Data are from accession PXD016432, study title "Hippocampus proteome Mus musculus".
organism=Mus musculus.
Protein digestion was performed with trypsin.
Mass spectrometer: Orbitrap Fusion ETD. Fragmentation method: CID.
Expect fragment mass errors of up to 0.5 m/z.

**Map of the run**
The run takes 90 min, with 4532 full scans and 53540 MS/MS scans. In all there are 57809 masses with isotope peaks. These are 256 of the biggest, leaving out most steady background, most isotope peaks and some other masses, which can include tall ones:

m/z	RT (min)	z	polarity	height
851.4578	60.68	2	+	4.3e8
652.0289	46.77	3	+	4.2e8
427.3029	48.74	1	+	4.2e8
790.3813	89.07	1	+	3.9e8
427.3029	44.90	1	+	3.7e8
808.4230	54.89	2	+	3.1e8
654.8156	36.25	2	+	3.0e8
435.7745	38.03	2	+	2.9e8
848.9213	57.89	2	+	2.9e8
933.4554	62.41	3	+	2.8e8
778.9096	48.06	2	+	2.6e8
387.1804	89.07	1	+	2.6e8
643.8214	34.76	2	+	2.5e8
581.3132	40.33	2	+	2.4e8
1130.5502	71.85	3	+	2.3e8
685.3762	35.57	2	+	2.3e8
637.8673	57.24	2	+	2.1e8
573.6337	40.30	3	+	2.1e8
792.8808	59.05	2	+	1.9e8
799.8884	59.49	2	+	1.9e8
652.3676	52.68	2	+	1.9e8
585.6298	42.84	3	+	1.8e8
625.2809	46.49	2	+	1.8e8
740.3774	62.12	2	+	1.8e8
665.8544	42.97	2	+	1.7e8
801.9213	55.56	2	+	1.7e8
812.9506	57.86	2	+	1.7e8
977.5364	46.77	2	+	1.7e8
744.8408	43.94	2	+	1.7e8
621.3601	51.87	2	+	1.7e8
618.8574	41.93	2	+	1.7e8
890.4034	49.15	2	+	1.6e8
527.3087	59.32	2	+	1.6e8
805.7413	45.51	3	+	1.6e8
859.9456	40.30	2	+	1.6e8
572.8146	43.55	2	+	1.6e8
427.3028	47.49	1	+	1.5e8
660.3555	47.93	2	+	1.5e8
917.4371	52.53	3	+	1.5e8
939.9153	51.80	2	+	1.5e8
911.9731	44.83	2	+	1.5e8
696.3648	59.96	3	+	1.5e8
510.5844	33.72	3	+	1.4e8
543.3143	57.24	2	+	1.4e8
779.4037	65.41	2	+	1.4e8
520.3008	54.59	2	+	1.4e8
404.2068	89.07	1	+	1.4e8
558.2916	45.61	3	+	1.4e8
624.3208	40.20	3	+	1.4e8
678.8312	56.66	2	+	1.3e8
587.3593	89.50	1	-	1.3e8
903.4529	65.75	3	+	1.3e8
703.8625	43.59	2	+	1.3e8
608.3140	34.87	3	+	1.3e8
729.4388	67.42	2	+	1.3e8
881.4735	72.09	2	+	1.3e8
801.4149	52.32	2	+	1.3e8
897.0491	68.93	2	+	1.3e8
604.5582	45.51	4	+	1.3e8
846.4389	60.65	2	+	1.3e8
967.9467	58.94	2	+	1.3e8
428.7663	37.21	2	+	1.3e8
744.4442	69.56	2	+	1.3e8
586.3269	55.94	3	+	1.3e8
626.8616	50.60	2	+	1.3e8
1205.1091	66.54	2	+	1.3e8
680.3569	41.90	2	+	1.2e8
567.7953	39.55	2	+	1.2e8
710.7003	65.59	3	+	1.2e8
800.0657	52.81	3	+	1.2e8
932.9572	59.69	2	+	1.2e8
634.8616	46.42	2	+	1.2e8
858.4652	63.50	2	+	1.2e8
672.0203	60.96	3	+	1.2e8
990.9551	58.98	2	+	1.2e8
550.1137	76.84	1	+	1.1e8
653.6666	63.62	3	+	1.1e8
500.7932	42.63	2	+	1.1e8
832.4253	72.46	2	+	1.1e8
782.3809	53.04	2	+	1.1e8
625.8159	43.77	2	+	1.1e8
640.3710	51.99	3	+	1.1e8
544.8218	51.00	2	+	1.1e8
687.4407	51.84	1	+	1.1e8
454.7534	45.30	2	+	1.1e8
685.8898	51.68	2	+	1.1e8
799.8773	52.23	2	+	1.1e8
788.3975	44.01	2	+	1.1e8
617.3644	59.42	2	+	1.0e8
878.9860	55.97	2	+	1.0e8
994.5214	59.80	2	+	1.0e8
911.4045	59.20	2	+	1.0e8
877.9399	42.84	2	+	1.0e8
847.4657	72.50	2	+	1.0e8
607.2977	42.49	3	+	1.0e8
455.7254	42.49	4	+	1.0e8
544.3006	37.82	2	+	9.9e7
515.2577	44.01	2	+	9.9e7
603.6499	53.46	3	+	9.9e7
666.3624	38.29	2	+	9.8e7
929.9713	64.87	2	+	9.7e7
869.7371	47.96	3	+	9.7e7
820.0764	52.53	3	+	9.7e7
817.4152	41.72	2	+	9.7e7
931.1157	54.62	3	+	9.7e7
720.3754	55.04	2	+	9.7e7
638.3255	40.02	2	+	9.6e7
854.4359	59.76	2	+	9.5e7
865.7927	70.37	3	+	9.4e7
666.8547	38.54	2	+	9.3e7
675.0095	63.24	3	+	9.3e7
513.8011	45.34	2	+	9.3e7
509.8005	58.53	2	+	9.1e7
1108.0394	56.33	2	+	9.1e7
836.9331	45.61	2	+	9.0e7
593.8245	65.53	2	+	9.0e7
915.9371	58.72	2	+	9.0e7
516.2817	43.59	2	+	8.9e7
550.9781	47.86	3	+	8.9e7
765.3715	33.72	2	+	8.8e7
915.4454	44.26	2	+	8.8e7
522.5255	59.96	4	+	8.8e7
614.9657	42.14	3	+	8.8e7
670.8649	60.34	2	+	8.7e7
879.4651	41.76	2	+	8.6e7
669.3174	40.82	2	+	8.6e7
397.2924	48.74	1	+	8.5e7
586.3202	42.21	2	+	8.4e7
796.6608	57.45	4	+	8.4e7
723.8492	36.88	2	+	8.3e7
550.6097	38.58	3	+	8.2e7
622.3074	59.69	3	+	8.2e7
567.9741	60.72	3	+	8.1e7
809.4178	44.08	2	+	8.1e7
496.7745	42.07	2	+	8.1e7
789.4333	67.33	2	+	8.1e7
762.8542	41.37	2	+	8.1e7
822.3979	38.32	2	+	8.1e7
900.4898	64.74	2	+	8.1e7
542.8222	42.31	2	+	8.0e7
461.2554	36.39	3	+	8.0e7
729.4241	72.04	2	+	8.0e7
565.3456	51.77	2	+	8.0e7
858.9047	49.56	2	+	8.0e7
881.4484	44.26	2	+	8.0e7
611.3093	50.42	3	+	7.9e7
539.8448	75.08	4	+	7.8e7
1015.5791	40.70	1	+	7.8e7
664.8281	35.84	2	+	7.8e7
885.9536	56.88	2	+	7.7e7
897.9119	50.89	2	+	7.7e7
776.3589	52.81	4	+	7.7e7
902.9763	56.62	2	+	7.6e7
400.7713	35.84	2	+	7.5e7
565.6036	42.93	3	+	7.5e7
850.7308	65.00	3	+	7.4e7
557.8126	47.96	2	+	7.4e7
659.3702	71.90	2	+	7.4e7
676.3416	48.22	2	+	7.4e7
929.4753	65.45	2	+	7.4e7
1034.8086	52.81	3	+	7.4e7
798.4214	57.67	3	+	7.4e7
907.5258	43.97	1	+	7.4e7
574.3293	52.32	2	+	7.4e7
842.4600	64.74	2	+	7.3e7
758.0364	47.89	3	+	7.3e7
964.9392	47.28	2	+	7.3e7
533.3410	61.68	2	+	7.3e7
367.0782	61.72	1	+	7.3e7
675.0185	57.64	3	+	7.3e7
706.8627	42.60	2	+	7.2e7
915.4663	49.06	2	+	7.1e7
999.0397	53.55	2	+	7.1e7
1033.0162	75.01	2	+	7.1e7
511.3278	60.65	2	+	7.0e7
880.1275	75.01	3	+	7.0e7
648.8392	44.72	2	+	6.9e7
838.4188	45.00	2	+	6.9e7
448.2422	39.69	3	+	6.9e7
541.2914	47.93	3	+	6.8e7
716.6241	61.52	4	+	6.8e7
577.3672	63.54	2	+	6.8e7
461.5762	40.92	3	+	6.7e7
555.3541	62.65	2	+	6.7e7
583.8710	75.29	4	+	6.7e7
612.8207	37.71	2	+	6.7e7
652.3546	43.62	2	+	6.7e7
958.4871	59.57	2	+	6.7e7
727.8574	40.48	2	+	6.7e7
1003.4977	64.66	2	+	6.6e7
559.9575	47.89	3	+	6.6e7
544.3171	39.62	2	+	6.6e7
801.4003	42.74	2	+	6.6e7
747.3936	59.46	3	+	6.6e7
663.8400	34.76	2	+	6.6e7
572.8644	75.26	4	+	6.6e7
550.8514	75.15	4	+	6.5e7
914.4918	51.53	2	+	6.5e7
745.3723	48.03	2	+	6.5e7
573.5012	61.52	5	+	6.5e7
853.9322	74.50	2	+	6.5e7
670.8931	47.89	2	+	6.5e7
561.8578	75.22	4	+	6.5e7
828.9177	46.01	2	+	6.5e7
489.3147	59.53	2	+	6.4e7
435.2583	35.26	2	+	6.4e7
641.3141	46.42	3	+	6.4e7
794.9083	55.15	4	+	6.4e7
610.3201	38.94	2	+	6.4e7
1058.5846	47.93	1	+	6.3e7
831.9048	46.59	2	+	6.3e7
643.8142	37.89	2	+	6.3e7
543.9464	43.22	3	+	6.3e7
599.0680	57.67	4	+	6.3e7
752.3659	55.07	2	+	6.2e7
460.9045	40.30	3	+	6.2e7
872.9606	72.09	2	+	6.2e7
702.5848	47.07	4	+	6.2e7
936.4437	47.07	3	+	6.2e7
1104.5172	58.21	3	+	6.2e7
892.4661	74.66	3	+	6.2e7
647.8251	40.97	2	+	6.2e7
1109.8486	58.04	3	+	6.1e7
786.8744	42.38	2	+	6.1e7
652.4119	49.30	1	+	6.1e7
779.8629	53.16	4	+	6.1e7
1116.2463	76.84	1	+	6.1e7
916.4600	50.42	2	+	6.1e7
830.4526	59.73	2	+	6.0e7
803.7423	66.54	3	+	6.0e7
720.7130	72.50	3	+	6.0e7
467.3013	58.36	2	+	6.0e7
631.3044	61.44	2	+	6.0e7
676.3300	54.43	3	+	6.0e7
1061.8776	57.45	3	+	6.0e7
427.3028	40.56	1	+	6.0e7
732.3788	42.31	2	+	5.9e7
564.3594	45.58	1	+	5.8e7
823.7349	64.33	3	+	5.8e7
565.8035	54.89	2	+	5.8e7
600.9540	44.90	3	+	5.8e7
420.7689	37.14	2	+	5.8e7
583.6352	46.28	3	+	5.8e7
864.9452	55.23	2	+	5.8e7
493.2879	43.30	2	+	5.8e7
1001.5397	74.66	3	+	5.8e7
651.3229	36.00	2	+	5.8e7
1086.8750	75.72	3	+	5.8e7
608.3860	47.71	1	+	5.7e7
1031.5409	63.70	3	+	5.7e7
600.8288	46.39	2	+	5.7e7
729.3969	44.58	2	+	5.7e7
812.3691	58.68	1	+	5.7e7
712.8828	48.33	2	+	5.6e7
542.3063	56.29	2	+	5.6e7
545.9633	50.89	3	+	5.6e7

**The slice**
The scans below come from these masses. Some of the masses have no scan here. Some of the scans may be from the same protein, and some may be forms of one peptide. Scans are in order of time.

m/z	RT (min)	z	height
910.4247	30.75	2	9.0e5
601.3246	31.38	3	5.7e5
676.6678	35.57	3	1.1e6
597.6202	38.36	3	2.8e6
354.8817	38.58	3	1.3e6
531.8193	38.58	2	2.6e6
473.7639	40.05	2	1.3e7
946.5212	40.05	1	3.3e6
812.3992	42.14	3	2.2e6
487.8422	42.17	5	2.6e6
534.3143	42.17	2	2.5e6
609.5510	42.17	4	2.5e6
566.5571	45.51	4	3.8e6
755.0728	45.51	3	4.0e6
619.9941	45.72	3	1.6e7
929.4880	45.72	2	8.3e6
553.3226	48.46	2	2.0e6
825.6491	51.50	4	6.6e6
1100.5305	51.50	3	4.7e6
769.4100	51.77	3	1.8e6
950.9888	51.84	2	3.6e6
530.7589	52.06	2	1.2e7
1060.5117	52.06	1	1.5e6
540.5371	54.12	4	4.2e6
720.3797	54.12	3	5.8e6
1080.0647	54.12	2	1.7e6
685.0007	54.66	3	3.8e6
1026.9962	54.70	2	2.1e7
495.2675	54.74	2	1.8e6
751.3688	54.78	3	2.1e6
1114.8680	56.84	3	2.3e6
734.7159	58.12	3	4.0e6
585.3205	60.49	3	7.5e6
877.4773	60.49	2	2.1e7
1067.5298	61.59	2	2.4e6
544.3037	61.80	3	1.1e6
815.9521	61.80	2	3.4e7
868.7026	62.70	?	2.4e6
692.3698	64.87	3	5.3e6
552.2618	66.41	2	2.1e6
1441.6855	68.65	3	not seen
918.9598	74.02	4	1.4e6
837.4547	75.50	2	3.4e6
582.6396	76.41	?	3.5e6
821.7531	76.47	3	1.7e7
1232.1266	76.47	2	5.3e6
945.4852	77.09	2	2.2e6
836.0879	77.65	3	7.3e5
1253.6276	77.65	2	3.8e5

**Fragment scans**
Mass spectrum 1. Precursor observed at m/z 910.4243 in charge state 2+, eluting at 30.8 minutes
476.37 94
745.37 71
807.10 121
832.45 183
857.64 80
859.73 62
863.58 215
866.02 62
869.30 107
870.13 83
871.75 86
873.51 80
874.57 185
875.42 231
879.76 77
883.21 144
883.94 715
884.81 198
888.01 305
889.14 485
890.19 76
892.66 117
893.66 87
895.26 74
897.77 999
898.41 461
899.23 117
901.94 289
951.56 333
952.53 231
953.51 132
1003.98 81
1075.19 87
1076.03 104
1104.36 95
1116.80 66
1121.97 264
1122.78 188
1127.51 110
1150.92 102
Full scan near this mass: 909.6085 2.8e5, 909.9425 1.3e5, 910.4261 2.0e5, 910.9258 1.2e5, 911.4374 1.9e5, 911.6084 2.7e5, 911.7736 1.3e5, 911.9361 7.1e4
Fragment annotation: none
Candidates: none found

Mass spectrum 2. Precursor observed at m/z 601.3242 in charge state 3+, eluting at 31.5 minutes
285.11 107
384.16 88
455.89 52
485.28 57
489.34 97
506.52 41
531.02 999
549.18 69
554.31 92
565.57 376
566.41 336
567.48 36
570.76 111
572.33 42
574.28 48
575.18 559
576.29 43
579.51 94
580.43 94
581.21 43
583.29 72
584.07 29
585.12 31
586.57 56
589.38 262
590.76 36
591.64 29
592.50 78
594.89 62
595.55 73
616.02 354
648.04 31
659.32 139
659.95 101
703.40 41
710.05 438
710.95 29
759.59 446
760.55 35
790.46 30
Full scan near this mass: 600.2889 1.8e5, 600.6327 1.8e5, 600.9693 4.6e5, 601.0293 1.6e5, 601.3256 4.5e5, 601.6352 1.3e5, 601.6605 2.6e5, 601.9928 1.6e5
Fragment annotation: {"616.02": "y11++", "659.32": "y12++", "710.05": "y13++", "759.59": "y14++", "285.11": "b3", "384.16": "b4", "485.28": "b5", "572.33": "b6", "554.31": "b6-H2O"}
Candidates: {"[Carbamyl]-AAVVTSPPPTTAPHKER": "long shot, 35%"}

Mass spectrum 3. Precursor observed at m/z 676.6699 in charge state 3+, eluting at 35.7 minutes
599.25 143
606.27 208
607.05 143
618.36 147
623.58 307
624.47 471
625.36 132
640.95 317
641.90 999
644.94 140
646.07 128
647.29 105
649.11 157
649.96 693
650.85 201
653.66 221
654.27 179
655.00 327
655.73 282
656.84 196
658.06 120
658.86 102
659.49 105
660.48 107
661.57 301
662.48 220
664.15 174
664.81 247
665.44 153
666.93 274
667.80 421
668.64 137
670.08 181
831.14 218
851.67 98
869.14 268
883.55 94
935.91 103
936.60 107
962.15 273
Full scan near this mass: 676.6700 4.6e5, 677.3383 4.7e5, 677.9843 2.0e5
Fragment annotation: {"831.14": "y15++", "935.91": "y17++", "624.47": "y17+++", "640.95": "b11++", "869.14": "b15++", "962.15": "b17++", "641.90": "b17+++"}
Candidates: {"[Carbamyl]-NPLPSKETIEQEKQAGES": "long shot, 35%"}

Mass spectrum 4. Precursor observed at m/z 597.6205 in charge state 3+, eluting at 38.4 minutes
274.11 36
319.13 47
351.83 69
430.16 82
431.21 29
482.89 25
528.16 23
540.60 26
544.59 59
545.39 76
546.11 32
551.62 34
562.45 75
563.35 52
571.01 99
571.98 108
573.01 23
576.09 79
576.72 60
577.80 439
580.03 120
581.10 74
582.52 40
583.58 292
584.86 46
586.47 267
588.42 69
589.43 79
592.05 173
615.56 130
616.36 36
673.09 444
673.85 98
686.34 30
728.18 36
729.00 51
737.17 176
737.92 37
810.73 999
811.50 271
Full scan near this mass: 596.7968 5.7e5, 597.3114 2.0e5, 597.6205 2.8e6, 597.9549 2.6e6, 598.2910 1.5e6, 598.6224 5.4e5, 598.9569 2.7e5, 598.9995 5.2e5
Fragment annotation: {"482.89": "y8++", "580.03": "y10++", "615.56": "y11++", "673.09": "y12++", "737.17": "y13++", "810.73": "y14++", "319.13": "b2", "571.01": "y10-H2O++", "430.16": "b3-NH3", "571.98": "b10-H2O++", "592.05": "parent-H2O+++", "431.21": "b3-NH3 M+1"}
Candidates: {"[Carbamyl]-QFQDAGHFDAENIKK": "likely, 80%"}

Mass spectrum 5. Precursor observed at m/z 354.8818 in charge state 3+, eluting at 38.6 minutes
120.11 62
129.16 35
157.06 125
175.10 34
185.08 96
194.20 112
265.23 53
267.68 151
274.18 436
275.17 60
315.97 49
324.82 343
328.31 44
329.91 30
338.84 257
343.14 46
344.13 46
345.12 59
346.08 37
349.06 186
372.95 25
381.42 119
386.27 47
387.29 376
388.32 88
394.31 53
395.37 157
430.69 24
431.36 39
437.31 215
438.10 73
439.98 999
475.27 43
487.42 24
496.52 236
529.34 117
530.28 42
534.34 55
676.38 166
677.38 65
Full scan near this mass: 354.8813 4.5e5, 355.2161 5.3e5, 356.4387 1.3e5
Fragment annotation: {"175.10": "y1", "274.18": "y2", "387.29": "y3", "194.20": "y3++", "534.34": "y4", "267.68": "y4++", "439.98": "y7++", "496.52": "y8++", "185.08": "b2", "529.34": "b5", "265.23": "b5++", "676.38": "b6", "338.84": "b6++", "395.37": "b7++", "386.27": "b7-H2O++", "349.06": "parent-H2O+++", "120.11": "imm(F)", "388.32": "y3 M+1", "530.28": "b5 M+1", "677.38": "b6 M+1"}
Candidates: {"ALKSEFLVR": "near certain, 99%"}

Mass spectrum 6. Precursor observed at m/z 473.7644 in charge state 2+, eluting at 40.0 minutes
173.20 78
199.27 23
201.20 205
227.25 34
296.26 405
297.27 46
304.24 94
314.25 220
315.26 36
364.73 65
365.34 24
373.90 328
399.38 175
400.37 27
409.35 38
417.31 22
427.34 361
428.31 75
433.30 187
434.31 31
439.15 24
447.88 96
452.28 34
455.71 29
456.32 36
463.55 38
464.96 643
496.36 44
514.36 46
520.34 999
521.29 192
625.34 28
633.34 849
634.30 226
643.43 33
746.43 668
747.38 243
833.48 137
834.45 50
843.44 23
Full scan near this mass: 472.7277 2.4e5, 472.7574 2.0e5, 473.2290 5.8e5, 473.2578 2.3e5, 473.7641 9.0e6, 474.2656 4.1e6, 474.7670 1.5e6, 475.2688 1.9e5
Fragment annotation: {"304.24": "y2", "433.30": "y3", "520.34": "y4", "633.34": "y5", "746.43": "y6", "373.90": "y6++", "833.48": "y7", "417.31": "y7++", "201.20": "b2", "314.25": "b3", "427.34": "b4", "514.36": "b5", "643.43": "b6", "296.26": "b3-H2O", "409.35": "b4-H2O", "496.36": "b5-H2O", "625.34": "b6-H2O", "173.20": "a2", "399.38": "a4", "464.96": "parent-H2O++", "428.31": "b4 M+1", "434.31": "y3 M+1", "521.29": "y4 M+1", "634.30": "y5 M+1", "747.38": "y6 M+1", "834.45": "y7 M+1"}
Candidates: {"LSILSEER": "near certain, 99%"}

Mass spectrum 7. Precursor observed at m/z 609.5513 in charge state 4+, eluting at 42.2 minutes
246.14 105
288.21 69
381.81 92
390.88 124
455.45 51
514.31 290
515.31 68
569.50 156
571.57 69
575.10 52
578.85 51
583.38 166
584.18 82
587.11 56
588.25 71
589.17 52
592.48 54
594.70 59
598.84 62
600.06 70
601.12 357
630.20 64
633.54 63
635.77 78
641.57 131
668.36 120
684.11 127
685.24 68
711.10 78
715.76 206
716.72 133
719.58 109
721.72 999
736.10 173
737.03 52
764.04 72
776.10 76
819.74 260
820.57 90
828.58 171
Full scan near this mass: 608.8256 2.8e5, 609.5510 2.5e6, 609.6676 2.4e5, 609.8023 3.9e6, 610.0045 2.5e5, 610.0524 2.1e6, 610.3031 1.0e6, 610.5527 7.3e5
Fragment annotation: {"288.21": "y2", "514.31": "y4", "455.45": "y7++", "569.50": "y9++", "684.11": "y11++", "719.58": "y12++", "776.10": "y13++", "721.72": "y18+++", "764.04": "b13++", "828.58": "b14++", "246.14": "a2", "390.88": "y6++ or b6-H2O++", "641.57": "b16+++ or b11-NH3++", "668.36": "y17+++ or b5-NH3", "819.74": "y14++ or b14-H2O++", "515.31": "y4 M+1"}
Candidates: {"C[Carbamidomethyl]IC[Carbamidomethyl]NHLSLATKLDEEHPELR": "near certain, 99%"}

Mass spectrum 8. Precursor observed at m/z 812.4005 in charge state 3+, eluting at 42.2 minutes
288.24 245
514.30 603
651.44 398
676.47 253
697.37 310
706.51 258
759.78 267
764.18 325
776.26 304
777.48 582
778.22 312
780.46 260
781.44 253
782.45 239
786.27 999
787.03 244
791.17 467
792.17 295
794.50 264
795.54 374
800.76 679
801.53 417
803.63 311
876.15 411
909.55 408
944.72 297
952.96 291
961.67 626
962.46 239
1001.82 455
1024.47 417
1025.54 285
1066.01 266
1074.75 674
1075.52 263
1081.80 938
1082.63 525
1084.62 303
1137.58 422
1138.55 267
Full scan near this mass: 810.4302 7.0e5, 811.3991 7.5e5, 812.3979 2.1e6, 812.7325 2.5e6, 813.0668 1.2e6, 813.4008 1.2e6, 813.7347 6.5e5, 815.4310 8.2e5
The same neutral mass as scan 7, in a different charge state and at about the same time. Recurring here: that scan's b13++, y2, y4 and y13++.
Fragment annotation: {"288.24": "y2", "514.30": "y4", "651.44": "y5", "780.46": "y6", "909.55": "y7", "1024.47": "y8", "1137.58": "y9", "776.26": "y13++", "876.15": "y15++", "944.72": "y16++", "1001.82": "y17++", "1081.80": "y18++", "706.51": "b12++", "764.18": "b13++", "961.67": "b16++", "1074.75": "b18++", "1025.54": "y8 M+1", "1138.55": "y9 M+1"}
Candidates: {"C[Carbamidomethyl]IC[Carbamidomethyl]NHLSLATKLDEEHPELR": "near certain, 99%"}

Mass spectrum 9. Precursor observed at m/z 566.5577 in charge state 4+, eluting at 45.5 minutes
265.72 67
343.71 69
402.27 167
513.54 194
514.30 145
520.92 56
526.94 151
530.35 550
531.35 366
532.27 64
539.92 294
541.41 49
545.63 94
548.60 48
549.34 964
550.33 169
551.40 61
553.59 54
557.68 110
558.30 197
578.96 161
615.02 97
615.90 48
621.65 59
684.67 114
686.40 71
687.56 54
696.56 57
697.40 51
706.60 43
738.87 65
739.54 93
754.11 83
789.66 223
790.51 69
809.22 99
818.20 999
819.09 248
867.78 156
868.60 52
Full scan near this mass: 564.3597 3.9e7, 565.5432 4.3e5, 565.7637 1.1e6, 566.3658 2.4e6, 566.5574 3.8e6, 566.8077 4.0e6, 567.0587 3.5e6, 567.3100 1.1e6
Fragment annotation: {"402.27": "y3", "530.35": "y4", "265.72": "y4++", "686.40": "y6", "343.71": "y6++", "615.02": "y11++", "696.56": "y12++", "754.11": "y13++", "541.41": "b5", "738.87": "b13++", "789.66": "b14++", "526.94": "b14+++", "818.20": "b15++", "867.78": "b16++", "578.96": "b16+++"}
Candidates: {"KLLVSSEDYGRDLTGVQNLR": "near certain, 99%"}

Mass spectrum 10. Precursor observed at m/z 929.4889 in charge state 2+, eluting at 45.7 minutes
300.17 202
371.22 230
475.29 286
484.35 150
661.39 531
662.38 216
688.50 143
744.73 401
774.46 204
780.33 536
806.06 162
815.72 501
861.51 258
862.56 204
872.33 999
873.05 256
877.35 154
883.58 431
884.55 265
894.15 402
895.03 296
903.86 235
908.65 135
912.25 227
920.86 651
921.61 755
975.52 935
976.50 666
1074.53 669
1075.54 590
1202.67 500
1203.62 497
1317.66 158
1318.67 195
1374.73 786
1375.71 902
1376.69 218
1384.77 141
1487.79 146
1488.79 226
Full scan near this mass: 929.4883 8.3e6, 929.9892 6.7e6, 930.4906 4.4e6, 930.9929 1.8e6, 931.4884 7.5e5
Fragment annotation: {"475.29": "y4", "661.39": "y6", "774.46": "y7", "861.51": "y8", "975.52": "y9", "1074.53": "y10", "1202.67": "y11", "1317.66": "y12", "1374.73": "y13", "1487.79": "y14", "744.73": "y14++", "780.33": "y15++", "815.72": "y16++", "872.33": "y17++", "300.17": "b3", "371.22": "b4", "484.35": "b5", "883.58": "b9", "920.86": "parent-H2O++", "662.38": "y6 M+1", "884.55": "b9 M+1", "976.50": "y9 M+1"}
Candidates: {"DLAALGDKVNSLGETAQR": "near certain, 99%"}

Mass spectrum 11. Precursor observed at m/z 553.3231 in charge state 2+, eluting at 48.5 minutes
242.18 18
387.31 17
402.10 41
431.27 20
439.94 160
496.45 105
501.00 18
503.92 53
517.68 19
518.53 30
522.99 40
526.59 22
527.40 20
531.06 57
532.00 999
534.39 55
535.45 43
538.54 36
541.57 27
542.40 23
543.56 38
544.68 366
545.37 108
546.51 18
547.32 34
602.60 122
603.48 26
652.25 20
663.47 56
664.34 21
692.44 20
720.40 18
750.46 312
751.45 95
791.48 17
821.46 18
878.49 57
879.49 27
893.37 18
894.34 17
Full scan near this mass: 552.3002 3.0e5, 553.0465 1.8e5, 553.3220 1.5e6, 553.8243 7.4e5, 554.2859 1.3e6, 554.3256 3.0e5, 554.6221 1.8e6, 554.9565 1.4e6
Relative to scan 5, this peptide measures about 43.01 Da heavier. The peaks in common include scan 5's y3, y4, y7++ and y8++.
Fragment annotation: {"387.31": "y3", "534.39": "y4", "663.47": "y5", "750.46": "y6", "878.49": "y7", "439.94": "y7++", "496.45": "y8++", "544.68": "parent-H2O++", "664.34": "y5 M+1", "751.45": "y6 M+1", "879.49": "y7 M+1"}
Candidates: {"[Carbamyl]-ALKSEFLVR": "very likely, 85%"}

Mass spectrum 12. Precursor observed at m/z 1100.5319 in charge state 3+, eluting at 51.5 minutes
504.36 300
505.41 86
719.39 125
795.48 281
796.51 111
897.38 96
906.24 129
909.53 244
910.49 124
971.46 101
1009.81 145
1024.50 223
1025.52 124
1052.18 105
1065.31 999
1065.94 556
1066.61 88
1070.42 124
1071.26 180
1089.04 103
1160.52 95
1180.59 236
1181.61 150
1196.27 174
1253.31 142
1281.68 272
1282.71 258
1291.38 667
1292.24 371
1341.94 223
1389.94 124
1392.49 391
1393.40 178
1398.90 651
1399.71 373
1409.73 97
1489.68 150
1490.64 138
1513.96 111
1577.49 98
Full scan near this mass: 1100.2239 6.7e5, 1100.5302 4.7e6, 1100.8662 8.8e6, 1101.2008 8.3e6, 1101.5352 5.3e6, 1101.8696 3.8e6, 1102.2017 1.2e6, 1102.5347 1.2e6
Fragment annotation: {"504.36": "y4", "795.48": "y7", "909.53": "y8", "1024.50": "y9", "1180.59": "y11", "1281.68": "y12", "1409.73": "y13", "906.24": "y16++", "1070.42": "y19++", "1291.38": "y23++", "1341.94": "y24++", "1392.49": "y25++", "971.46": "y26+++", "1513.96": "y27++", "719.39": "b6", "1160.52": "b10", "1489.68": "b13", "1089.04": "b19++", "1196.27": "b21++", "1253.31": "b22++", "1398.90": "b25++", "1577.49": "b28++", "1009.81": "y27+++ or b17++", "1052.18": "b28+++ or b18-NH3++", "505.41": "y4 M+1", "796.51": "y7 M+1", "910.49": "y8 M+1", "1025.52": "y9 M+1", "1181.61": "y11 M+1", "1282.71": "y12 M+1", "1490.64": "b13 M+1"}
Candidates: {"LC[Carbamidomethyl]DKTTPTGWTLDQC[Carbamidomethyl]IQTGVDNPGHPFIK": "near certain, 99%"}

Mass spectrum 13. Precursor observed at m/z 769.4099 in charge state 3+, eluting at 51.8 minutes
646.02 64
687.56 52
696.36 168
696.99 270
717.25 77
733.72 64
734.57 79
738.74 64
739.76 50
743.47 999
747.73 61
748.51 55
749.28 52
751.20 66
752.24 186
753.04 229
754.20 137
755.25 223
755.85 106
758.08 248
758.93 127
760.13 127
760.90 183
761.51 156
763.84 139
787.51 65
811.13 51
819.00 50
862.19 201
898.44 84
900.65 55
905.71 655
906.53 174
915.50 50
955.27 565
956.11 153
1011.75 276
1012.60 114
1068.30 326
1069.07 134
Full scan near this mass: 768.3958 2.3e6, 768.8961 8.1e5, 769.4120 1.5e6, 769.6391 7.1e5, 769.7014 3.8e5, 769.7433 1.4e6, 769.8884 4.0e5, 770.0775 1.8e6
Fragment annotation: {"787.51": "y7", "900.65": "y8", "696.36": "y12++", "862.19": "y15++", "905.71": "y16++", "955.27": "y17++", "1011.75": "y18++", "1068.30": "y19++", "915.50": "b8", "811.13": "b14++", "898.44": "b8-NH3"}
Candidates: {"[Carbamyl]-KLLVSSEDYGRDLTGVQNLR": "likely, 80%", "K[Carbamyl]LLVSSEDYGRDLTGVQNLR": "long shot, 5%"}
Localization is not certain.

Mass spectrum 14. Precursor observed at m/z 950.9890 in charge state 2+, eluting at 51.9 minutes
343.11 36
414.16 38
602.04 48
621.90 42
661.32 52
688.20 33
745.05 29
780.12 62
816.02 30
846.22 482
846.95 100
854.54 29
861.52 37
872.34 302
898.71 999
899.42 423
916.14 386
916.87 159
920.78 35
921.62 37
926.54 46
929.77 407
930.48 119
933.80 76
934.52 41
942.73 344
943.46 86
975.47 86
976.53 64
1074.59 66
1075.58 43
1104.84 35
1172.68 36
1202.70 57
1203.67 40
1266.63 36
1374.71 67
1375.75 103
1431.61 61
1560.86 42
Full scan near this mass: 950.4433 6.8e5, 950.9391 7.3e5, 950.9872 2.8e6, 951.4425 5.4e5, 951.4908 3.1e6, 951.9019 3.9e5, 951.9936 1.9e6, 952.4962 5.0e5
Relative to scan 10, this peptide measures about 43.00 Da heavier. Recurring here: that scan's y6, y8, y9, y10, y11, y13, y15++ and y17++. Moved by the same mass: that scan's b3 to 343.11, b4 to 414.16, b9 to 926.54.
Fragment annotation: {"661.32": "y6", "861.52": "y8", "975.47": "y9", "1074.59": "y10", "1202.70": "y11", "602.04": "y11++", "1374.71": "y13", "780.12": "y15++", "872.34": "y17++", "343.11": "b3", "414.16": "b4", "926.54": "b9", "976.53": "y9 M+1", "1075.58": "y10 M+1", "1203.67": "y11 M+1"}
Candidates: {"[Carbamyl]-DLAALGDKVNSLGETAQR": "very likely, 85%"}

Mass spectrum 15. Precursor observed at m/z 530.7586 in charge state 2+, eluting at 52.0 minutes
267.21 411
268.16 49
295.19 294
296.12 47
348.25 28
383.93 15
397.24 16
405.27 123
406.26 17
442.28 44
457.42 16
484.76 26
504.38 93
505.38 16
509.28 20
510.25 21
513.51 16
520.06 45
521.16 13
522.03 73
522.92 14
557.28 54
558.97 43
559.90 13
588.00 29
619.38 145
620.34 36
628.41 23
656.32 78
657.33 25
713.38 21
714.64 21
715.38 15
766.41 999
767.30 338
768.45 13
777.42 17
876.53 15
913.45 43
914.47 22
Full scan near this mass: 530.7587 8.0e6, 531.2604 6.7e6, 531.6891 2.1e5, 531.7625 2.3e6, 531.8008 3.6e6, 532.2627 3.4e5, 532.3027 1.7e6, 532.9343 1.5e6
Fragment annotation: {"348.25": "y3", "405.27": "y4", "504.38": "y5", "619.38": "y6", "766.41": "y7", "913.45": "y8", "295.19": "b2", "442.28": "b3", "557.28": "b4", "656.32": "b5", "713.38": "b6", "914.47": "b8", "267.21": "a2", "628.41": "a5", "406.26": "y4 M+1", "505.38": "y5 M+1", "620.34": "y6 M+1", "657.33": "b5 M+1", "767.30": "y7 M+1"}
Candidates: {"FFFDVGSNK": "near certain, 99%"}

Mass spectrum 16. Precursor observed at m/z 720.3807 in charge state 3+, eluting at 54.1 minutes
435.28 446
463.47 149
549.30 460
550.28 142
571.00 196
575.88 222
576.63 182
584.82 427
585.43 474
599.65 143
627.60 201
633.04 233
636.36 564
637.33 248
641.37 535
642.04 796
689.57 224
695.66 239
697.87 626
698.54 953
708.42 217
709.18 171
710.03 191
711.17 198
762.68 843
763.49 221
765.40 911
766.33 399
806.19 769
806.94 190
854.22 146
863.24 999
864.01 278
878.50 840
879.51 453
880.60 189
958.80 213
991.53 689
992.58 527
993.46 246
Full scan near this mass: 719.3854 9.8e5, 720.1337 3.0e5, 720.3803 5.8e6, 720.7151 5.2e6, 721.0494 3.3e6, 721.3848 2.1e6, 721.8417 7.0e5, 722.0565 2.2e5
Fragment annotation: {"435.28": "y3", "549.30": "y4", "636.36": "y5", "765.40": "y6", "878.50": "y7", "991.53": "y8", "711.17": "y12++", "463.47": "b7++", "584.82": "b10++", "641.37": "b11++", "697.87": "b12++", "762.68": "b13++", "806.19": "b14++", "863.24": "b15++", "854.22": "b15-H2O++", "575.88": "b10-H2O++ or b15+++", "550.28": "y4 M+1", "637.33": "y5 M+1", "766.33": "y6 M+1", "879.51": "y7 M+1", "992.58": "y8 M+1"}
Candidates: {"RKDPELWGSVLLESNPYR": "near certain, 99%"}

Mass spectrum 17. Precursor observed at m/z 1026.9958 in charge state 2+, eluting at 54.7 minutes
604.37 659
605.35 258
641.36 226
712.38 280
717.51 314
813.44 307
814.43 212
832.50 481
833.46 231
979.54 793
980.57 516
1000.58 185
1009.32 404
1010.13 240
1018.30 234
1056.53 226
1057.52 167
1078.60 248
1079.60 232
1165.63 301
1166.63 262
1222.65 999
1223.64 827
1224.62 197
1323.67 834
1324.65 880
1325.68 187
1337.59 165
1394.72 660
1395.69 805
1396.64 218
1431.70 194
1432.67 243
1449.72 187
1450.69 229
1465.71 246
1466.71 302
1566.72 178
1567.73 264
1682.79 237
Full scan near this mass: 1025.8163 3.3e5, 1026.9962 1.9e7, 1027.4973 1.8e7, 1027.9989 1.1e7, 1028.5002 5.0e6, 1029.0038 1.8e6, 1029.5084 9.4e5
Fragment annotation: {"604.37": "y5", "717.51": "y6", "832.50": "y7", "979.54": "y8", "1078.60": "y9", "1165.63": "y10", "1222.65": "y11", "1323.67": "y12", "1394.72": "y13", "1465.71": "y14", "1566.72": "y15", "1449.72": "b16", "641.36": "b8-H2O", "712.38": "b9-H2O", "813.44": "b10-H2O", "1056.53": "b13-H2O", "1431.70": "b16-H2O", "1018.30": "parent-H2O++", "605.35": "y5 M+1", "833.46": "y7 M+1", "980.57": "y8 M+1", "1057.52": "b13-H2O M+1", "1166.63": "y10 M+1", "1223.64": "y11 M+1"}
Candidates: {"GTGGVDTAATGSVFDISNLDR": "near certain, 99%"}

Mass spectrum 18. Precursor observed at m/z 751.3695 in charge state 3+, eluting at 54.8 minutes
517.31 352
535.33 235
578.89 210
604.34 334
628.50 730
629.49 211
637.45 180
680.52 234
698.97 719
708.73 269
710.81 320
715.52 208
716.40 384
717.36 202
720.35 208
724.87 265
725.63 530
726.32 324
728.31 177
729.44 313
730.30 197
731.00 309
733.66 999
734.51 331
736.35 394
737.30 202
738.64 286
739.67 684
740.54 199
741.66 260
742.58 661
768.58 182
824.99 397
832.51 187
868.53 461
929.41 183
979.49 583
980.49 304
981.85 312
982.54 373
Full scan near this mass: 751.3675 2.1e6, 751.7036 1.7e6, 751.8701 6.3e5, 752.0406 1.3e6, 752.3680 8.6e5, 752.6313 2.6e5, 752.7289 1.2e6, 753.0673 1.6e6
Fragment annotation: {"517.31": "y4", "604.34": "y5", "832.51": "y7", "979.49": "y8", "733.66": "y14++", "929.41": "b10", "637.45": "b14++", "710.81": "b15++", "768.58": "b16++", "824.99": "b17++", "868.53": "b18++", "535.33": "b12-H2O++", "578.89": "b13-H2O++", "980.49": "y8 M+1"}
Candidates: {"[Carbamyl]-RGTGGVDTAATGSVFDISNLDR": "long shot, 25%"}

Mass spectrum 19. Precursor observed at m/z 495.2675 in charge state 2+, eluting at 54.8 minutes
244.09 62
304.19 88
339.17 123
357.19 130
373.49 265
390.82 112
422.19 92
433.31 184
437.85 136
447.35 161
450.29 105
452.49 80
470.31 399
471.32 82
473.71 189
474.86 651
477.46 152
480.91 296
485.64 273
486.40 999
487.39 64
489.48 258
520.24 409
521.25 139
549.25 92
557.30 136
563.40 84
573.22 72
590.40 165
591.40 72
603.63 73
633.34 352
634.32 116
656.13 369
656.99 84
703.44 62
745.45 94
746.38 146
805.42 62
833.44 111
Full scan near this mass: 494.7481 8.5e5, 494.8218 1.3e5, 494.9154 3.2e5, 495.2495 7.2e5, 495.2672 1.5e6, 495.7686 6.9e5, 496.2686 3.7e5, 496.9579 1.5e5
Relative to scan 6, the neutral mass is about 43.01 Da heavier. Recurring here: that scan's y2, y3, y4, y5, y6 and y7. Shifted by that mass: that scan's b2 to 244.09, b3 to 357.19, b4 to 470.31, b5 to 557.30.
Fragment annotation: {"304.19": "y2", "433.31": "y3", "520.24": "y4", "633.34": "y5", "746.38": "y6", "833.44": "y7", "244.09": "b2", "357.19": "b3", "470.31": "b4", "557.30": "b5", "339.17": "b3-H2O", "486.40": "parent-H2O++", "471.32": "b4 M+1", "521.25": "y4 M+1", "634.32": "y5 M+1"}
Candidates: {"[Carbamyl]-LSILSEER": "very likely, 85%"}

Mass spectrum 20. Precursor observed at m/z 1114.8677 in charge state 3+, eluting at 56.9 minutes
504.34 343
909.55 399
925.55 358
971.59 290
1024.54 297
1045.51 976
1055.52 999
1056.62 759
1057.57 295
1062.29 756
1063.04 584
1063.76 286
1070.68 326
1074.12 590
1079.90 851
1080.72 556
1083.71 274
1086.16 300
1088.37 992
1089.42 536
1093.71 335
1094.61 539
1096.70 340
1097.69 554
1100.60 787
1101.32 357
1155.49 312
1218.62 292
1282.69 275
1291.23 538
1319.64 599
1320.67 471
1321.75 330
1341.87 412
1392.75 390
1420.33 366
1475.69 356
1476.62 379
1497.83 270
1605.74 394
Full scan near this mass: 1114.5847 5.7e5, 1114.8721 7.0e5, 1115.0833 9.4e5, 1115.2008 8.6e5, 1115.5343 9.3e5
Fragment annotation: {"504.34": "y4", "909.55": "y8", "1024.54": "y9", "1070.68": "y19++", "1291.23": "y23++", "1341.87": "y24++", "971.59": "y26+++", "1063.04": "y28+++", "1420.33": "b25++"}
Candidates: {"[Carbamyl]-LC[Carbamidomethyl]DKTTPTGWTLDQC[Carbamidomethyl]IQTGVDNPGHPFIK": "long shot, 35%"}

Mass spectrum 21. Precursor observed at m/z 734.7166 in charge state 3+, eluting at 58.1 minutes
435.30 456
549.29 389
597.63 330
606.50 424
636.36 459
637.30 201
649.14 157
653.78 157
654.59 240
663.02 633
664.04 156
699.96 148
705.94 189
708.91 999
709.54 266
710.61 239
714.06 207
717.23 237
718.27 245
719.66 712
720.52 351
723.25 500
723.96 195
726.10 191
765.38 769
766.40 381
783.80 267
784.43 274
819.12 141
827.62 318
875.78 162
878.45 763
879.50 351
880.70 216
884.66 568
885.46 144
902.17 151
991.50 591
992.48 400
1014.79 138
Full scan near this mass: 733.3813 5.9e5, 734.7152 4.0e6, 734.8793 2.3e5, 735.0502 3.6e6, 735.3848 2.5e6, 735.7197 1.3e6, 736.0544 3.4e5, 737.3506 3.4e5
Against scan 16, the neutral mass is about 43.01 Da heavier. The peaks in common include that scan's y3, y4, y5, y6, y7 and y8. Shifted by that mass, divided by the ion's charge: scan 16's b10++ to 606.50, b11++ to 663.02, b12++ to 719.66, b13++ to 783.80, b14++ to 827.62.
Fragment annotation: {"435.30": "y3", "549.29": "y4", "636.36": "y5", "765.38": "y6", "878.45": "y7", "991.50": "y8", "606.50": "b10++", "663.02": "b11++", "719.66": "b12++", "783.80": "b13++", "827.62": "b14++", "884.66": "b15++", "1014.79": "b17++", "637.30": "y5 M+1", "766.40": "y6 M+1", "879.50": "y7 M+1", "992.48": "y8 M+1"}
Candidates: {"[Carbamyl]-RKDPELWGSVLLESNPYR": "very likely, 85%"}

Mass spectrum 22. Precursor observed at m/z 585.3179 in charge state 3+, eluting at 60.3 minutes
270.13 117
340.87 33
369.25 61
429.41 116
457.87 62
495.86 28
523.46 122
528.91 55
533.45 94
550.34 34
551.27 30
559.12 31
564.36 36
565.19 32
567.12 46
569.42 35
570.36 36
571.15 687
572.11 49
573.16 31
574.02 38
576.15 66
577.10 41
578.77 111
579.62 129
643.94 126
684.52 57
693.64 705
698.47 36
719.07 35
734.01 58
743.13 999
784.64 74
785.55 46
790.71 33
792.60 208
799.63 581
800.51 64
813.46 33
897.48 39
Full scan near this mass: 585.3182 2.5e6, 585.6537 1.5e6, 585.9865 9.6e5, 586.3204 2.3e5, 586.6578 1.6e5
Fragment annotation: {"569.42": "y4", "698.47": "y5", "813.46": "y6", "457.87": "y7++", "643.94": "y10++", "693.64": "y11++", "743.13": "y12++", "799.63": "y13++", "533.45": "y13+++", "270.13": "b2", "369.25": "b3", "528.91": "b9++", "579.62": "parent-H2O+++"}
Candidates: {"[Carbamyl]-LLVVDKETDEFFKK": "very likely, 85%"}

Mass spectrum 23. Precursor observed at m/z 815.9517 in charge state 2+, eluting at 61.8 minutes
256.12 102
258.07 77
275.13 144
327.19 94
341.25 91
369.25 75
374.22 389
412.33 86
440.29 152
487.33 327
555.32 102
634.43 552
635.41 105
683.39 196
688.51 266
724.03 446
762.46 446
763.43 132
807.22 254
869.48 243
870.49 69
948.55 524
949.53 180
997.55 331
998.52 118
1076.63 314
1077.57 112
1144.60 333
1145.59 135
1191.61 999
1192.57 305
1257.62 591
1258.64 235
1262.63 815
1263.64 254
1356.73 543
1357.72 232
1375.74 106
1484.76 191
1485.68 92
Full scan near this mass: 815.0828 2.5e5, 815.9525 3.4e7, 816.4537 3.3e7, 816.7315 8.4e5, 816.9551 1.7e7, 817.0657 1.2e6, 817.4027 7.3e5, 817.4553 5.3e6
Fragment annotation: {"275.13": "y2", "374.22": "y3", "487.33": "y4", "634.43": "y5", "762.46": "y6", "948.55": "y7", "1076.63": "y8", "1191.61": "y9", "1262.63": "y10", "1375.74": "y11", "688.51": "y11++", "724.03": "y12++", "256.12": "b3", "369.25": "b4", "440.29": "b5", "555.32": "b6", "683.39": "b7", "869.48": "b8", "997.55": "b9", "1144.60": "b10", "1257.62": "b11", "1356.73": "b12", "1484.76": "b13", "258.07": "y2-NH3", "341.25": "a4", "412.33": "a5", "807.22": "parent-H2O++", "635.41": "y5 M+1", "763.43": "y6 M+1", "870.49": "b8 M+1", "949.53": "y7 M+1", "998.52": "b9 M+1", "1077.57": "y8 M+1", "1145.59": "b10 M+1", "1192.57": "y9 M+1", "1258.64": "b11 M+1", "1263.64": "y10 M+1", "1485.68": "b13 M+1"}
Candidates: {"LAALADQWQFLVQK": "near certain, 99%"}

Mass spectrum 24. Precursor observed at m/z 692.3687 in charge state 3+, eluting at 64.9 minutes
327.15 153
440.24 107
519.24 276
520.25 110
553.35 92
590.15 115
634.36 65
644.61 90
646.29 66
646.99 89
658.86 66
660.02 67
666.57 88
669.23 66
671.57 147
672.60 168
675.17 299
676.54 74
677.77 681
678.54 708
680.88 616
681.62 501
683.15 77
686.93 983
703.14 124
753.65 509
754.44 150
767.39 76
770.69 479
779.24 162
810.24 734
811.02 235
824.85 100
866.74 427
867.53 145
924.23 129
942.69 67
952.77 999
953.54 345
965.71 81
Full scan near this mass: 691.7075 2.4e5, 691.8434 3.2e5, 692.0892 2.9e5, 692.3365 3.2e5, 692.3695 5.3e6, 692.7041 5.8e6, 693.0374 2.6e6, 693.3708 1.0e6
Fragment annotation: {"519.24": "y3", "634.36": "y4", "590.15": "y9++", "646.29": "y10++", "703.14": "y11++", "753.65": "y12++", "810.24": "y13++", "866.74": "y14++", "924.23": "y15++", "952.77": "y16++", "671.57": "b6", "779.24": "b14++", "553.35": "b5-NH3", "767.39": "b7-NH3", "440.24": "b4-NH3 or b8-H2O++", "520.25": "y3 M+1"}
Candidates: {"[Carbamyl]-KGDILTLLNSTNKDWWK": "likely, 70%", "K[Carbamyl]GDILTLLNSTNKDWWK": "long shot, 15%"}
Localization is not certain.

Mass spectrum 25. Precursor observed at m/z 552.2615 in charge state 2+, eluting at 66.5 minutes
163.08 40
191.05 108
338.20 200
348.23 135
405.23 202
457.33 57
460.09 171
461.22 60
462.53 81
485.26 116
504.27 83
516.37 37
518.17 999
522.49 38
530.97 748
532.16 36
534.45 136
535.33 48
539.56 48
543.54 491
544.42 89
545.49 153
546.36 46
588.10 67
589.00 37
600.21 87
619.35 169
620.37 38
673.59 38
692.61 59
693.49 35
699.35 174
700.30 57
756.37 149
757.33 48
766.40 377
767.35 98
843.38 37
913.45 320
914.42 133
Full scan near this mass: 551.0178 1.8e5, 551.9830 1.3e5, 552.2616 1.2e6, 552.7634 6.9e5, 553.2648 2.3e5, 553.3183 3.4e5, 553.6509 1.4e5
Relative to scan 15, this peptide measures about 43.01 Da heavier. Recurring here: scan 15's y3, y4, y5, y6, y7 and y8. Moved by the same mass: that scan's b2 to 338.20, b3 to 485.26, b4 to 600.21, b5 to 699.35, b6 to 756.37.
Fragment annotation: {"348.23": "y3", "405.23": "y4", "504.27": "y5", "619.35": "y6", "766.40": "y7", "913.45": "y8", "191.05": "b1", "338.20": "b2", "485.26": "b3", "600.21": "b4", "699.35": "b5", "756.37": "b6", "843.38": "b7", "163.08": "a1", "543.54": "parent-H2O++", "620.37": "y6 M+1", "700.30": "b5 M+1", "757.33": "b6 M+1", "767.35": "y7 M+1", "914.42": "y8 M+1"}
Candidates: {"[Carbamyl]-FFFDVGSNK": "very likely, 90%"}

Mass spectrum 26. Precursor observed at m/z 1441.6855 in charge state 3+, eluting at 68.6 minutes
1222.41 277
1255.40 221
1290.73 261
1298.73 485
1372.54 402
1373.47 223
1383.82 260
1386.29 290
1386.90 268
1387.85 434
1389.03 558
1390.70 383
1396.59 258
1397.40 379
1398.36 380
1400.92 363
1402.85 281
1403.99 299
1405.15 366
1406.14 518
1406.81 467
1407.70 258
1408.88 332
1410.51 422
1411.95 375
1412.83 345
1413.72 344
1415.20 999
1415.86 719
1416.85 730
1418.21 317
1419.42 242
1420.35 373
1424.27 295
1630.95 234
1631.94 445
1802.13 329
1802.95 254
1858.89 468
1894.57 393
Fragment annotation: {"1298.73": "y12", "1411.95": "y13", "1255.40": "y23++", "1290.73": "y24++", "1858.89": "y34++", "1894.57": "y35++", "1222.41": "b10-H2O", "1412.83": "y13 M+1"}
Candidates: {"LC[Carbamidomethyl]YVALDFEQ[Deamidated]EMATAASSSSLEKSYELPDGQVITIGNER": "long shot, 30%"}

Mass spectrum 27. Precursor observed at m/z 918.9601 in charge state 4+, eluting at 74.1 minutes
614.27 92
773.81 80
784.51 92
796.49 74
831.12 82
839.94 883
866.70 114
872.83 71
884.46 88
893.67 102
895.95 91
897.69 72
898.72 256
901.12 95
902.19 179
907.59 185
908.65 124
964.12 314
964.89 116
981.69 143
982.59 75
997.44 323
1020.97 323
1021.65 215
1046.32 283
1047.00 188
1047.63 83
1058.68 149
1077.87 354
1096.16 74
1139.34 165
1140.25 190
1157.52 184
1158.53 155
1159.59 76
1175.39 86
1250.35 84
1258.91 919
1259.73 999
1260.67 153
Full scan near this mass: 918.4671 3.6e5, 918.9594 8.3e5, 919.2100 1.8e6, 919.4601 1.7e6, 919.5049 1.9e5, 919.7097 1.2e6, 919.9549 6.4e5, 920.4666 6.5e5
Fragment annotation: {"831.12": "y13++", "981.69": "y16++", "1046.32": "y17++", "1139.34": "y19++", "1258.91": "y22++", "872.83": "y23+++", "964.12": "y25+++", "1020.97": "y27+++", "614.27": "b7", "784.51": "b9", "1157.52": "b12", "866.70": "y14++ or y23-H2O+++", "1058.68": "b11 or y28+++"}
Candidates: {"SAGDLGIAVC[Carbamidomethyl]NVPAASVEETADSTLC[Carbamidomethyl]HILNLYRR": "very likely, 90%"}

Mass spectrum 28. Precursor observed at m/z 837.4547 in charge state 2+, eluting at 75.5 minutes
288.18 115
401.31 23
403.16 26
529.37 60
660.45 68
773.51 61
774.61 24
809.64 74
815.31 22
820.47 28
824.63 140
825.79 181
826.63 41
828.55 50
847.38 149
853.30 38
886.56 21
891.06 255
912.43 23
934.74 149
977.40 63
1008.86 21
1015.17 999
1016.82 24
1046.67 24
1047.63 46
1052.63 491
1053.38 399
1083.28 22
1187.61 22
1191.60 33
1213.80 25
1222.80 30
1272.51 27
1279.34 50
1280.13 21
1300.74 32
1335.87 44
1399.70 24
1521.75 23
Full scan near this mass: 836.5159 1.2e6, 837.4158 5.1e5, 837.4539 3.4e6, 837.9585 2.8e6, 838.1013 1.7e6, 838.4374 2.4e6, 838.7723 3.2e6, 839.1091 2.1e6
Fragment annotation: {"1191.60": "y9", "912.43": "b8", "1187.61": "b10", "1300.74": "b11", "1399.70": "b12", "828.55": "parent-H2O++"}
Candidates: {"[Carbamyl]-LAALADQWQFLVQK": "toss-up, 40%"}

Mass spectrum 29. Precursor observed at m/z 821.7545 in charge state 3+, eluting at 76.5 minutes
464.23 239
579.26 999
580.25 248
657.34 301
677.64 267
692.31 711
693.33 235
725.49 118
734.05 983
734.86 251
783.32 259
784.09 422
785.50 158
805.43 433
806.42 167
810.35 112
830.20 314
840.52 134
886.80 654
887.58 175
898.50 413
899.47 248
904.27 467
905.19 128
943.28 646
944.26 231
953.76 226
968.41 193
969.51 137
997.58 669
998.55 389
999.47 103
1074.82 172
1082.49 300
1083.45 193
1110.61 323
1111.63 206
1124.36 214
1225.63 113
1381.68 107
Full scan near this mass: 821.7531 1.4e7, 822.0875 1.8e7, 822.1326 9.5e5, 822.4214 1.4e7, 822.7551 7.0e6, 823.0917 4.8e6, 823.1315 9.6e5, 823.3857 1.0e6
Fragment annotation: {"464.23": "y3", "579.26": "y4", "692.31": "y5", "805.43": "y6", "968.41": "y7", "1082.49": "y8", "677.64": "y11++", "734.05": "y12++", "783.32": "y13++", "904.27": "y15++", "953.76": "y16++", "1074.82": "y18++", "1124.36": "y19++", "657.34": "b6", "785.50": "b7", "898.50": "b8", "997.58": "b9", "1110.61": "b10", "1225.63": "b11", "1381.68": "b13", "830.20": "b15++", "886.80": "b16++", "943.28": "b17++", "580.25": "y4 M+1", "693.33": "y5 M+1", "806.42": "y6 M+1", "899.47": "b8 M+1", "969.51": "y7 M+1", "998.55": "b9 M+1", "1083.45": "y8 M+1", "1111.63": "b10 M+1"}
Candidates: {"SEVELVQLVIDGVNYLIDC[Carbamidomethyl]ER": "near certain, 99%"}

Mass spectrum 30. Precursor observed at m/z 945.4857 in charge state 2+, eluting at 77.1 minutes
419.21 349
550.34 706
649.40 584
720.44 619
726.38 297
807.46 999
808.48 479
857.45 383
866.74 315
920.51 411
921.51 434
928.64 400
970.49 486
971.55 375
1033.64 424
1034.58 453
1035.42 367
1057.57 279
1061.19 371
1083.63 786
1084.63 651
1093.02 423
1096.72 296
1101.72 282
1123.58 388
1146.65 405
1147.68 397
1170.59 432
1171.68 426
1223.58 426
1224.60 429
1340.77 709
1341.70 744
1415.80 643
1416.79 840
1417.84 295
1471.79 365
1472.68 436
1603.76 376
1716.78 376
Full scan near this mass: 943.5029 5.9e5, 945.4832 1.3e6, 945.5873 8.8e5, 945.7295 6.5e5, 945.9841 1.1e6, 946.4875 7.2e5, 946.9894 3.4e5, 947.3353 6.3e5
Fragment annotation: {"419.21": "y3", "550.34": "y4", "649.40": "y5", "720.44": "y6", "807.46": "y7", "920.51": "y8", "1033.64": "y9", "1146.65": "y10", "1415.80": "y13", "866.74": "y16++", "857.45": "b8", "970.49": "b9", "1083.63": "b10", "1170.59": "b11", "1340.77": "b13", "1471.79": "b14", "726.38": "b7-H2O", "808.48": "y7 M+1", "971.55": "b9 M+1", "1084.63": "b10 M+1", "1341.70": "b13 M+1"}
Candidates: {"[Carbamyl]-DMANPTALLLSAVMMLR": "very likely, 90%"}

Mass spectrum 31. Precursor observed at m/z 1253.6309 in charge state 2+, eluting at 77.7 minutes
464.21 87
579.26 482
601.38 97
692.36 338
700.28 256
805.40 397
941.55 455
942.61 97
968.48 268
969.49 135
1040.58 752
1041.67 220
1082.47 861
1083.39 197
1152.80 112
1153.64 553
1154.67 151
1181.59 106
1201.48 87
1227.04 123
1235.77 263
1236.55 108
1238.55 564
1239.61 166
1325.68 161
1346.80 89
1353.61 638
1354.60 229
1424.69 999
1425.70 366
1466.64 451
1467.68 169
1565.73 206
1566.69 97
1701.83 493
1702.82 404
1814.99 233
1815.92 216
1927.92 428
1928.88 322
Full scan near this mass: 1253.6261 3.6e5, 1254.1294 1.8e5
Against scan 29, this peptide measures about 43.01 Da heavier. The peaks in common include scan 29's y3, y4, y5, y6, y7 and y8. Shifted by that mass: scan 29's b6 to 700.28, b8 to 941.55, b9 to 1040.58, b10 to 1153.64, b13 to 1424.69.
Fragment annotation: {"464.21": "y3", "579.26": "y4", "692.36": "y5", "805.40": "y6", "968.48": "y7", "1082.47": "y8", "1181.59": "y9", "1238.55": "y10", "1353.61": "y11", "1466.64": "y12", "1565.73": "y13", "601.38": "b5", "700.28": "b6", "941.55": "b8", "1040.58": "b9", "1153.64": "b10", "1325.68": "b12", "1424.69": "b13", "1701.83": "b15", "1814.99": "b16", "1927.92": "b17", "942.61": "b8 M+1", "969.49": "y7 M+1", "1041.67": "b9 M+1", "1083.39": "y8 M+1", "1154.67": "b10 M+1", "1239.61": "y10 M+1", "1354.60": "y11 M+1", "1425.70": "b13 M+1", "1467.68": "y12 M+1", "1566.69": "y13 M+1", "1702.82": "b15 M+1", "1815.92": "b16 M+1", "1928.88": "b17 M+1"}
Candidates: {"[Carbamyl]-SEVELVQLVIDGVNYLIDC[Carbamidomethyl]ER": "very likely, 90%"}

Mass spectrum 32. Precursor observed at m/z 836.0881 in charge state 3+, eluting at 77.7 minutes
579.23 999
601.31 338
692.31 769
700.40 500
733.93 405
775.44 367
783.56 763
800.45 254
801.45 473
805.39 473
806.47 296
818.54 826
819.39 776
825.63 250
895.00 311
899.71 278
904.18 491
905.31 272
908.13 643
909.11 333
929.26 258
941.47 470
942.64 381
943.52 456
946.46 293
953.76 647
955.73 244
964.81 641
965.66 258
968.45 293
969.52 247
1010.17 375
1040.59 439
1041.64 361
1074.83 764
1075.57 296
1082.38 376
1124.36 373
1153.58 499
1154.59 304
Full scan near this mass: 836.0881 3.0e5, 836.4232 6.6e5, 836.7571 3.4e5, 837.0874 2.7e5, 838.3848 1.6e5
The same neutral mass as scan 31, in a different charge state and at about the same time. The peaks in common include that scan's b8, b9, b10, y4, y5, y6, y7 and y8.
Fragment annotation: {"579.23": "y4", "692.31": "y5", "805.39": "y6", "968.45": "y7", "1082.38": "y8", "733.93": "y12++", "783.56": "y13++", "904.18": "y15++", "953.76": "y16++", "1010.17": "y17++", "1074.83": "y18++", "1124.36": "y19++", "601.31": "b5", "700.40": "b6", "941.47": "b8", "1040.59": "b9", "1153.58": "b10", "908.13": "b16++", "964.81": "b17++", "955.73": "b17-H2O++", "800.45": "a7", "806.47": "y6 M+1", "1041.64": "b9 M+1", "1154.59": "b10 M+1"}
Candidates: {"[Carbamyl]-SEVELVQLVIDGVNYLIDC[Carbamidomethyl]ER": "likely, 75%"}

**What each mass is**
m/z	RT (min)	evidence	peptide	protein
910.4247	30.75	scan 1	unlabelled	-
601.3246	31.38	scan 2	[Carbamyl]-AAVVTSPPPTTAPHKER (only a guess)	Add1, if the peptide is right
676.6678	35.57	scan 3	[Carbamyl]-NPLPSKETIEQEKQAGES (only a guess)	Tmsb4x, if the peptide is right
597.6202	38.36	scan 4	[Carbamyl]-QFQDAGHFDAENIKK (uncertain)	Sptan1, if the peptide is right
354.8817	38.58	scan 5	ALKSEFLVR	Pura (or a close relative)
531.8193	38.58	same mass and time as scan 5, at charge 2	ALKSEFLVR	Pura (or a close relative)
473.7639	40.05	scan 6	LSILSEER	Sptan1
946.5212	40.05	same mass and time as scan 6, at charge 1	LSILSEER	Sptan1
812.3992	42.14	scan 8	C[Carbamidomethyl]IC[Carbamidomethyl]NHLSLATKLDEEHPELR	Scrn1
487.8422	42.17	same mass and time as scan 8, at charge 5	C[Carbamidomethyl]IC[Carbamidomethyl]NHLSLATKLDEEHPELR	Scrn1
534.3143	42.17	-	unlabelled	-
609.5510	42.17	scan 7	C[Carbamidomethyl]IC[Carbamidomethyl]NHLSLATKLDEEHPELR	Scrn1
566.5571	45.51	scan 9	KLLVSSEDYGRDLTGVQNLR	Sptan1
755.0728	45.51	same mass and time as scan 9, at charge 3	KLLVSSEDYGRDLTGVQNLR	Sptan1
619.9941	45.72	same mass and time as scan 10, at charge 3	DLAALGDKVNSLGETAQR	Sptan1
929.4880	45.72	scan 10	DLAALGDKVNSLGETAQR	Sptan1
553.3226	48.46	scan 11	[Carbamyl]-ALKSEFLVR	Pura (or a close relative)
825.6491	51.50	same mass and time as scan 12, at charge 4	LC[Carbamidomethyl]DKTTPTGWTLDQC[Carbamidomethyl]IQTGVDNPGHPFIK	Ckmt1
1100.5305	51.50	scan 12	LC[Carbamidomethyl]DKTTPTGWTLDQC[Carbamidomethyl]IQTGVDNPGHPFIK	Ckmt1
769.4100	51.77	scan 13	[Carbamyl]-KLLVSSEDYGRDLTGVQNLR (site uncertain)	Sptan1
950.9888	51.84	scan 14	[Carbamyl]-DLAALGDKVNSLGETAQR	Sptan1
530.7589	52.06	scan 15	FFFDVGSNK	Pura
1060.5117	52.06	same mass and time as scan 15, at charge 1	FFFDVGSNK	Pura
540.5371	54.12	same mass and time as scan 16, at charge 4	RKDPELWGSVLLESNPYR	Cltc
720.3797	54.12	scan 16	RKDPELWGSVLLESNPYR	Cltc
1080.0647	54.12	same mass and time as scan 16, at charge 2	RKDPELWGSVLLESNPYR	Cltc
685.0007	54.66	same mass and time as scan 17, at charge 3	GTGGVDTAATGSVFDISNLDR	Ckmt1
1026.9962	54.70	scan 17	GTGGVDTAATGSVFDISNLDR	Ckmt1
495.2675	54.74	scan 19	[Carbamyl]-LSILSEER	Sptan1
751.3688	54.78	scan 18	[Carbamyl]-RGTGGVDTAATGSVFDISNLDR (only a guess)	Ckmt1, if the peptide is right
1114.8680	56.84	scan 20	[Carbamyl]-LC[Carbamidomethyl]DKTTPTGWTLDQC[Carbamidomethyl]IQTGVDNPGHPFIK (only a guess)	Ckmt1, if the peptide is right
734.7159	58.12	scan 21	[Carbamyl]-RKDPELWGSVLLESNPYR	Cltc
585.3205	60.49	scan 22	[Carbamyl]-LLVVDKETDEFFKK	Nherf1
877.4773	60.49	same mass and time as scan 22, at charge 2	[Carbamyl]-LLVVDKETDEFFKK	Nherf1
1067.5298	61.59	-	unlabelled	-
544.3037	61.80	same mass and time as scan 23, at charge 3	LAALADQWQFLVQK	Sptan1
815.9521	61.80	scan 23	LAALADQWQFLVQK	Sptan1
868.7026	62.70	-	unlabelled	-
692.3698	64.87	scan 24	[Carbamyl]-KGDILTLLNSTNKDWWK (site uncertain)	Sptan1
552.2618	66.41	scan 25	[Carbamyl]-FFFDVGSNK	Pura
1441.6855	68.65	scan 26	LC[Carbamidomethyl]YVALDFEQ[Deamidated]EMATAASSSSLEKSYELPDGQVITIGNER (only a guess)	Actg1 (or a close relative), if the peptide is right
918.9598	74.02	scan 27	SAGDLGIAVC[Carbamidomethyl]NVPAASVEETADSTLC[Carbamidomethyl]HILNLYRR	Ctbp1
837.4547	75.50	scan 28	[Carbamyl]-LAALADQWQFLVQK (only a guess)	Sptan1, if the peptide is right
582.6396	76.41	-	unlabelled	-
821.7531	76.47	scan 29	SEVELVQLVIDGVNYLIDC[Carbamidomethyl]ER	Ckmt1
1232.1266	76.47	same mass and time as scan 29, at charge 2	SEVELVQLVIDGVNYLIDC[Carbamidomethyl]ER	Ckmt1
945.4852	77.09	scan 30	[Carbamyl]-DMANPTALLLSAVMMLR	Idh3a
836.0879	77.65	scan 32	[Carbamyl]-SEVELVQLVIDGVNYLIDC[Carbamidomethyl]ER (uncertain)	Ckmt1, if the peptide is right
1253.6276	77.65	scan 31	[Carbamyl]-SEVELVQLVIDGVNYLIDC[Carbamidomethyl]ER	Ckmt1

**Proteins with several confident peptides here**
- Scans 5, 11, 15 and 25: 2 peptides of Transcriptional activator protein Pur-alpha (Pura, P42669). These scans cover residues 141-149 and 230-238 of its 321 residues. 1 of the peptides could also come from a close relative.
- Scans 6, 9, 10, 13, 14, 19, 23 and 24: 5 peptides of Spectrin alpha chain, non-erythrocytic 1 (Sptan1, P16546). These scans cover residues 442-449, 990-1006, 1281-1298, 1633-1646 and 1784-1803 of its 2472 residues. Scans 4 and 28 may belong here too.
- Scans 12, 17, 29 and 31: 3 peptides of Creatine kinase U-type, mitochondrial (Ckmt1, P30275). These scans cover residues 76-104, 355-375 and 379-399 of its 418 residues. Scans 18, 20 and 32 may belong here too.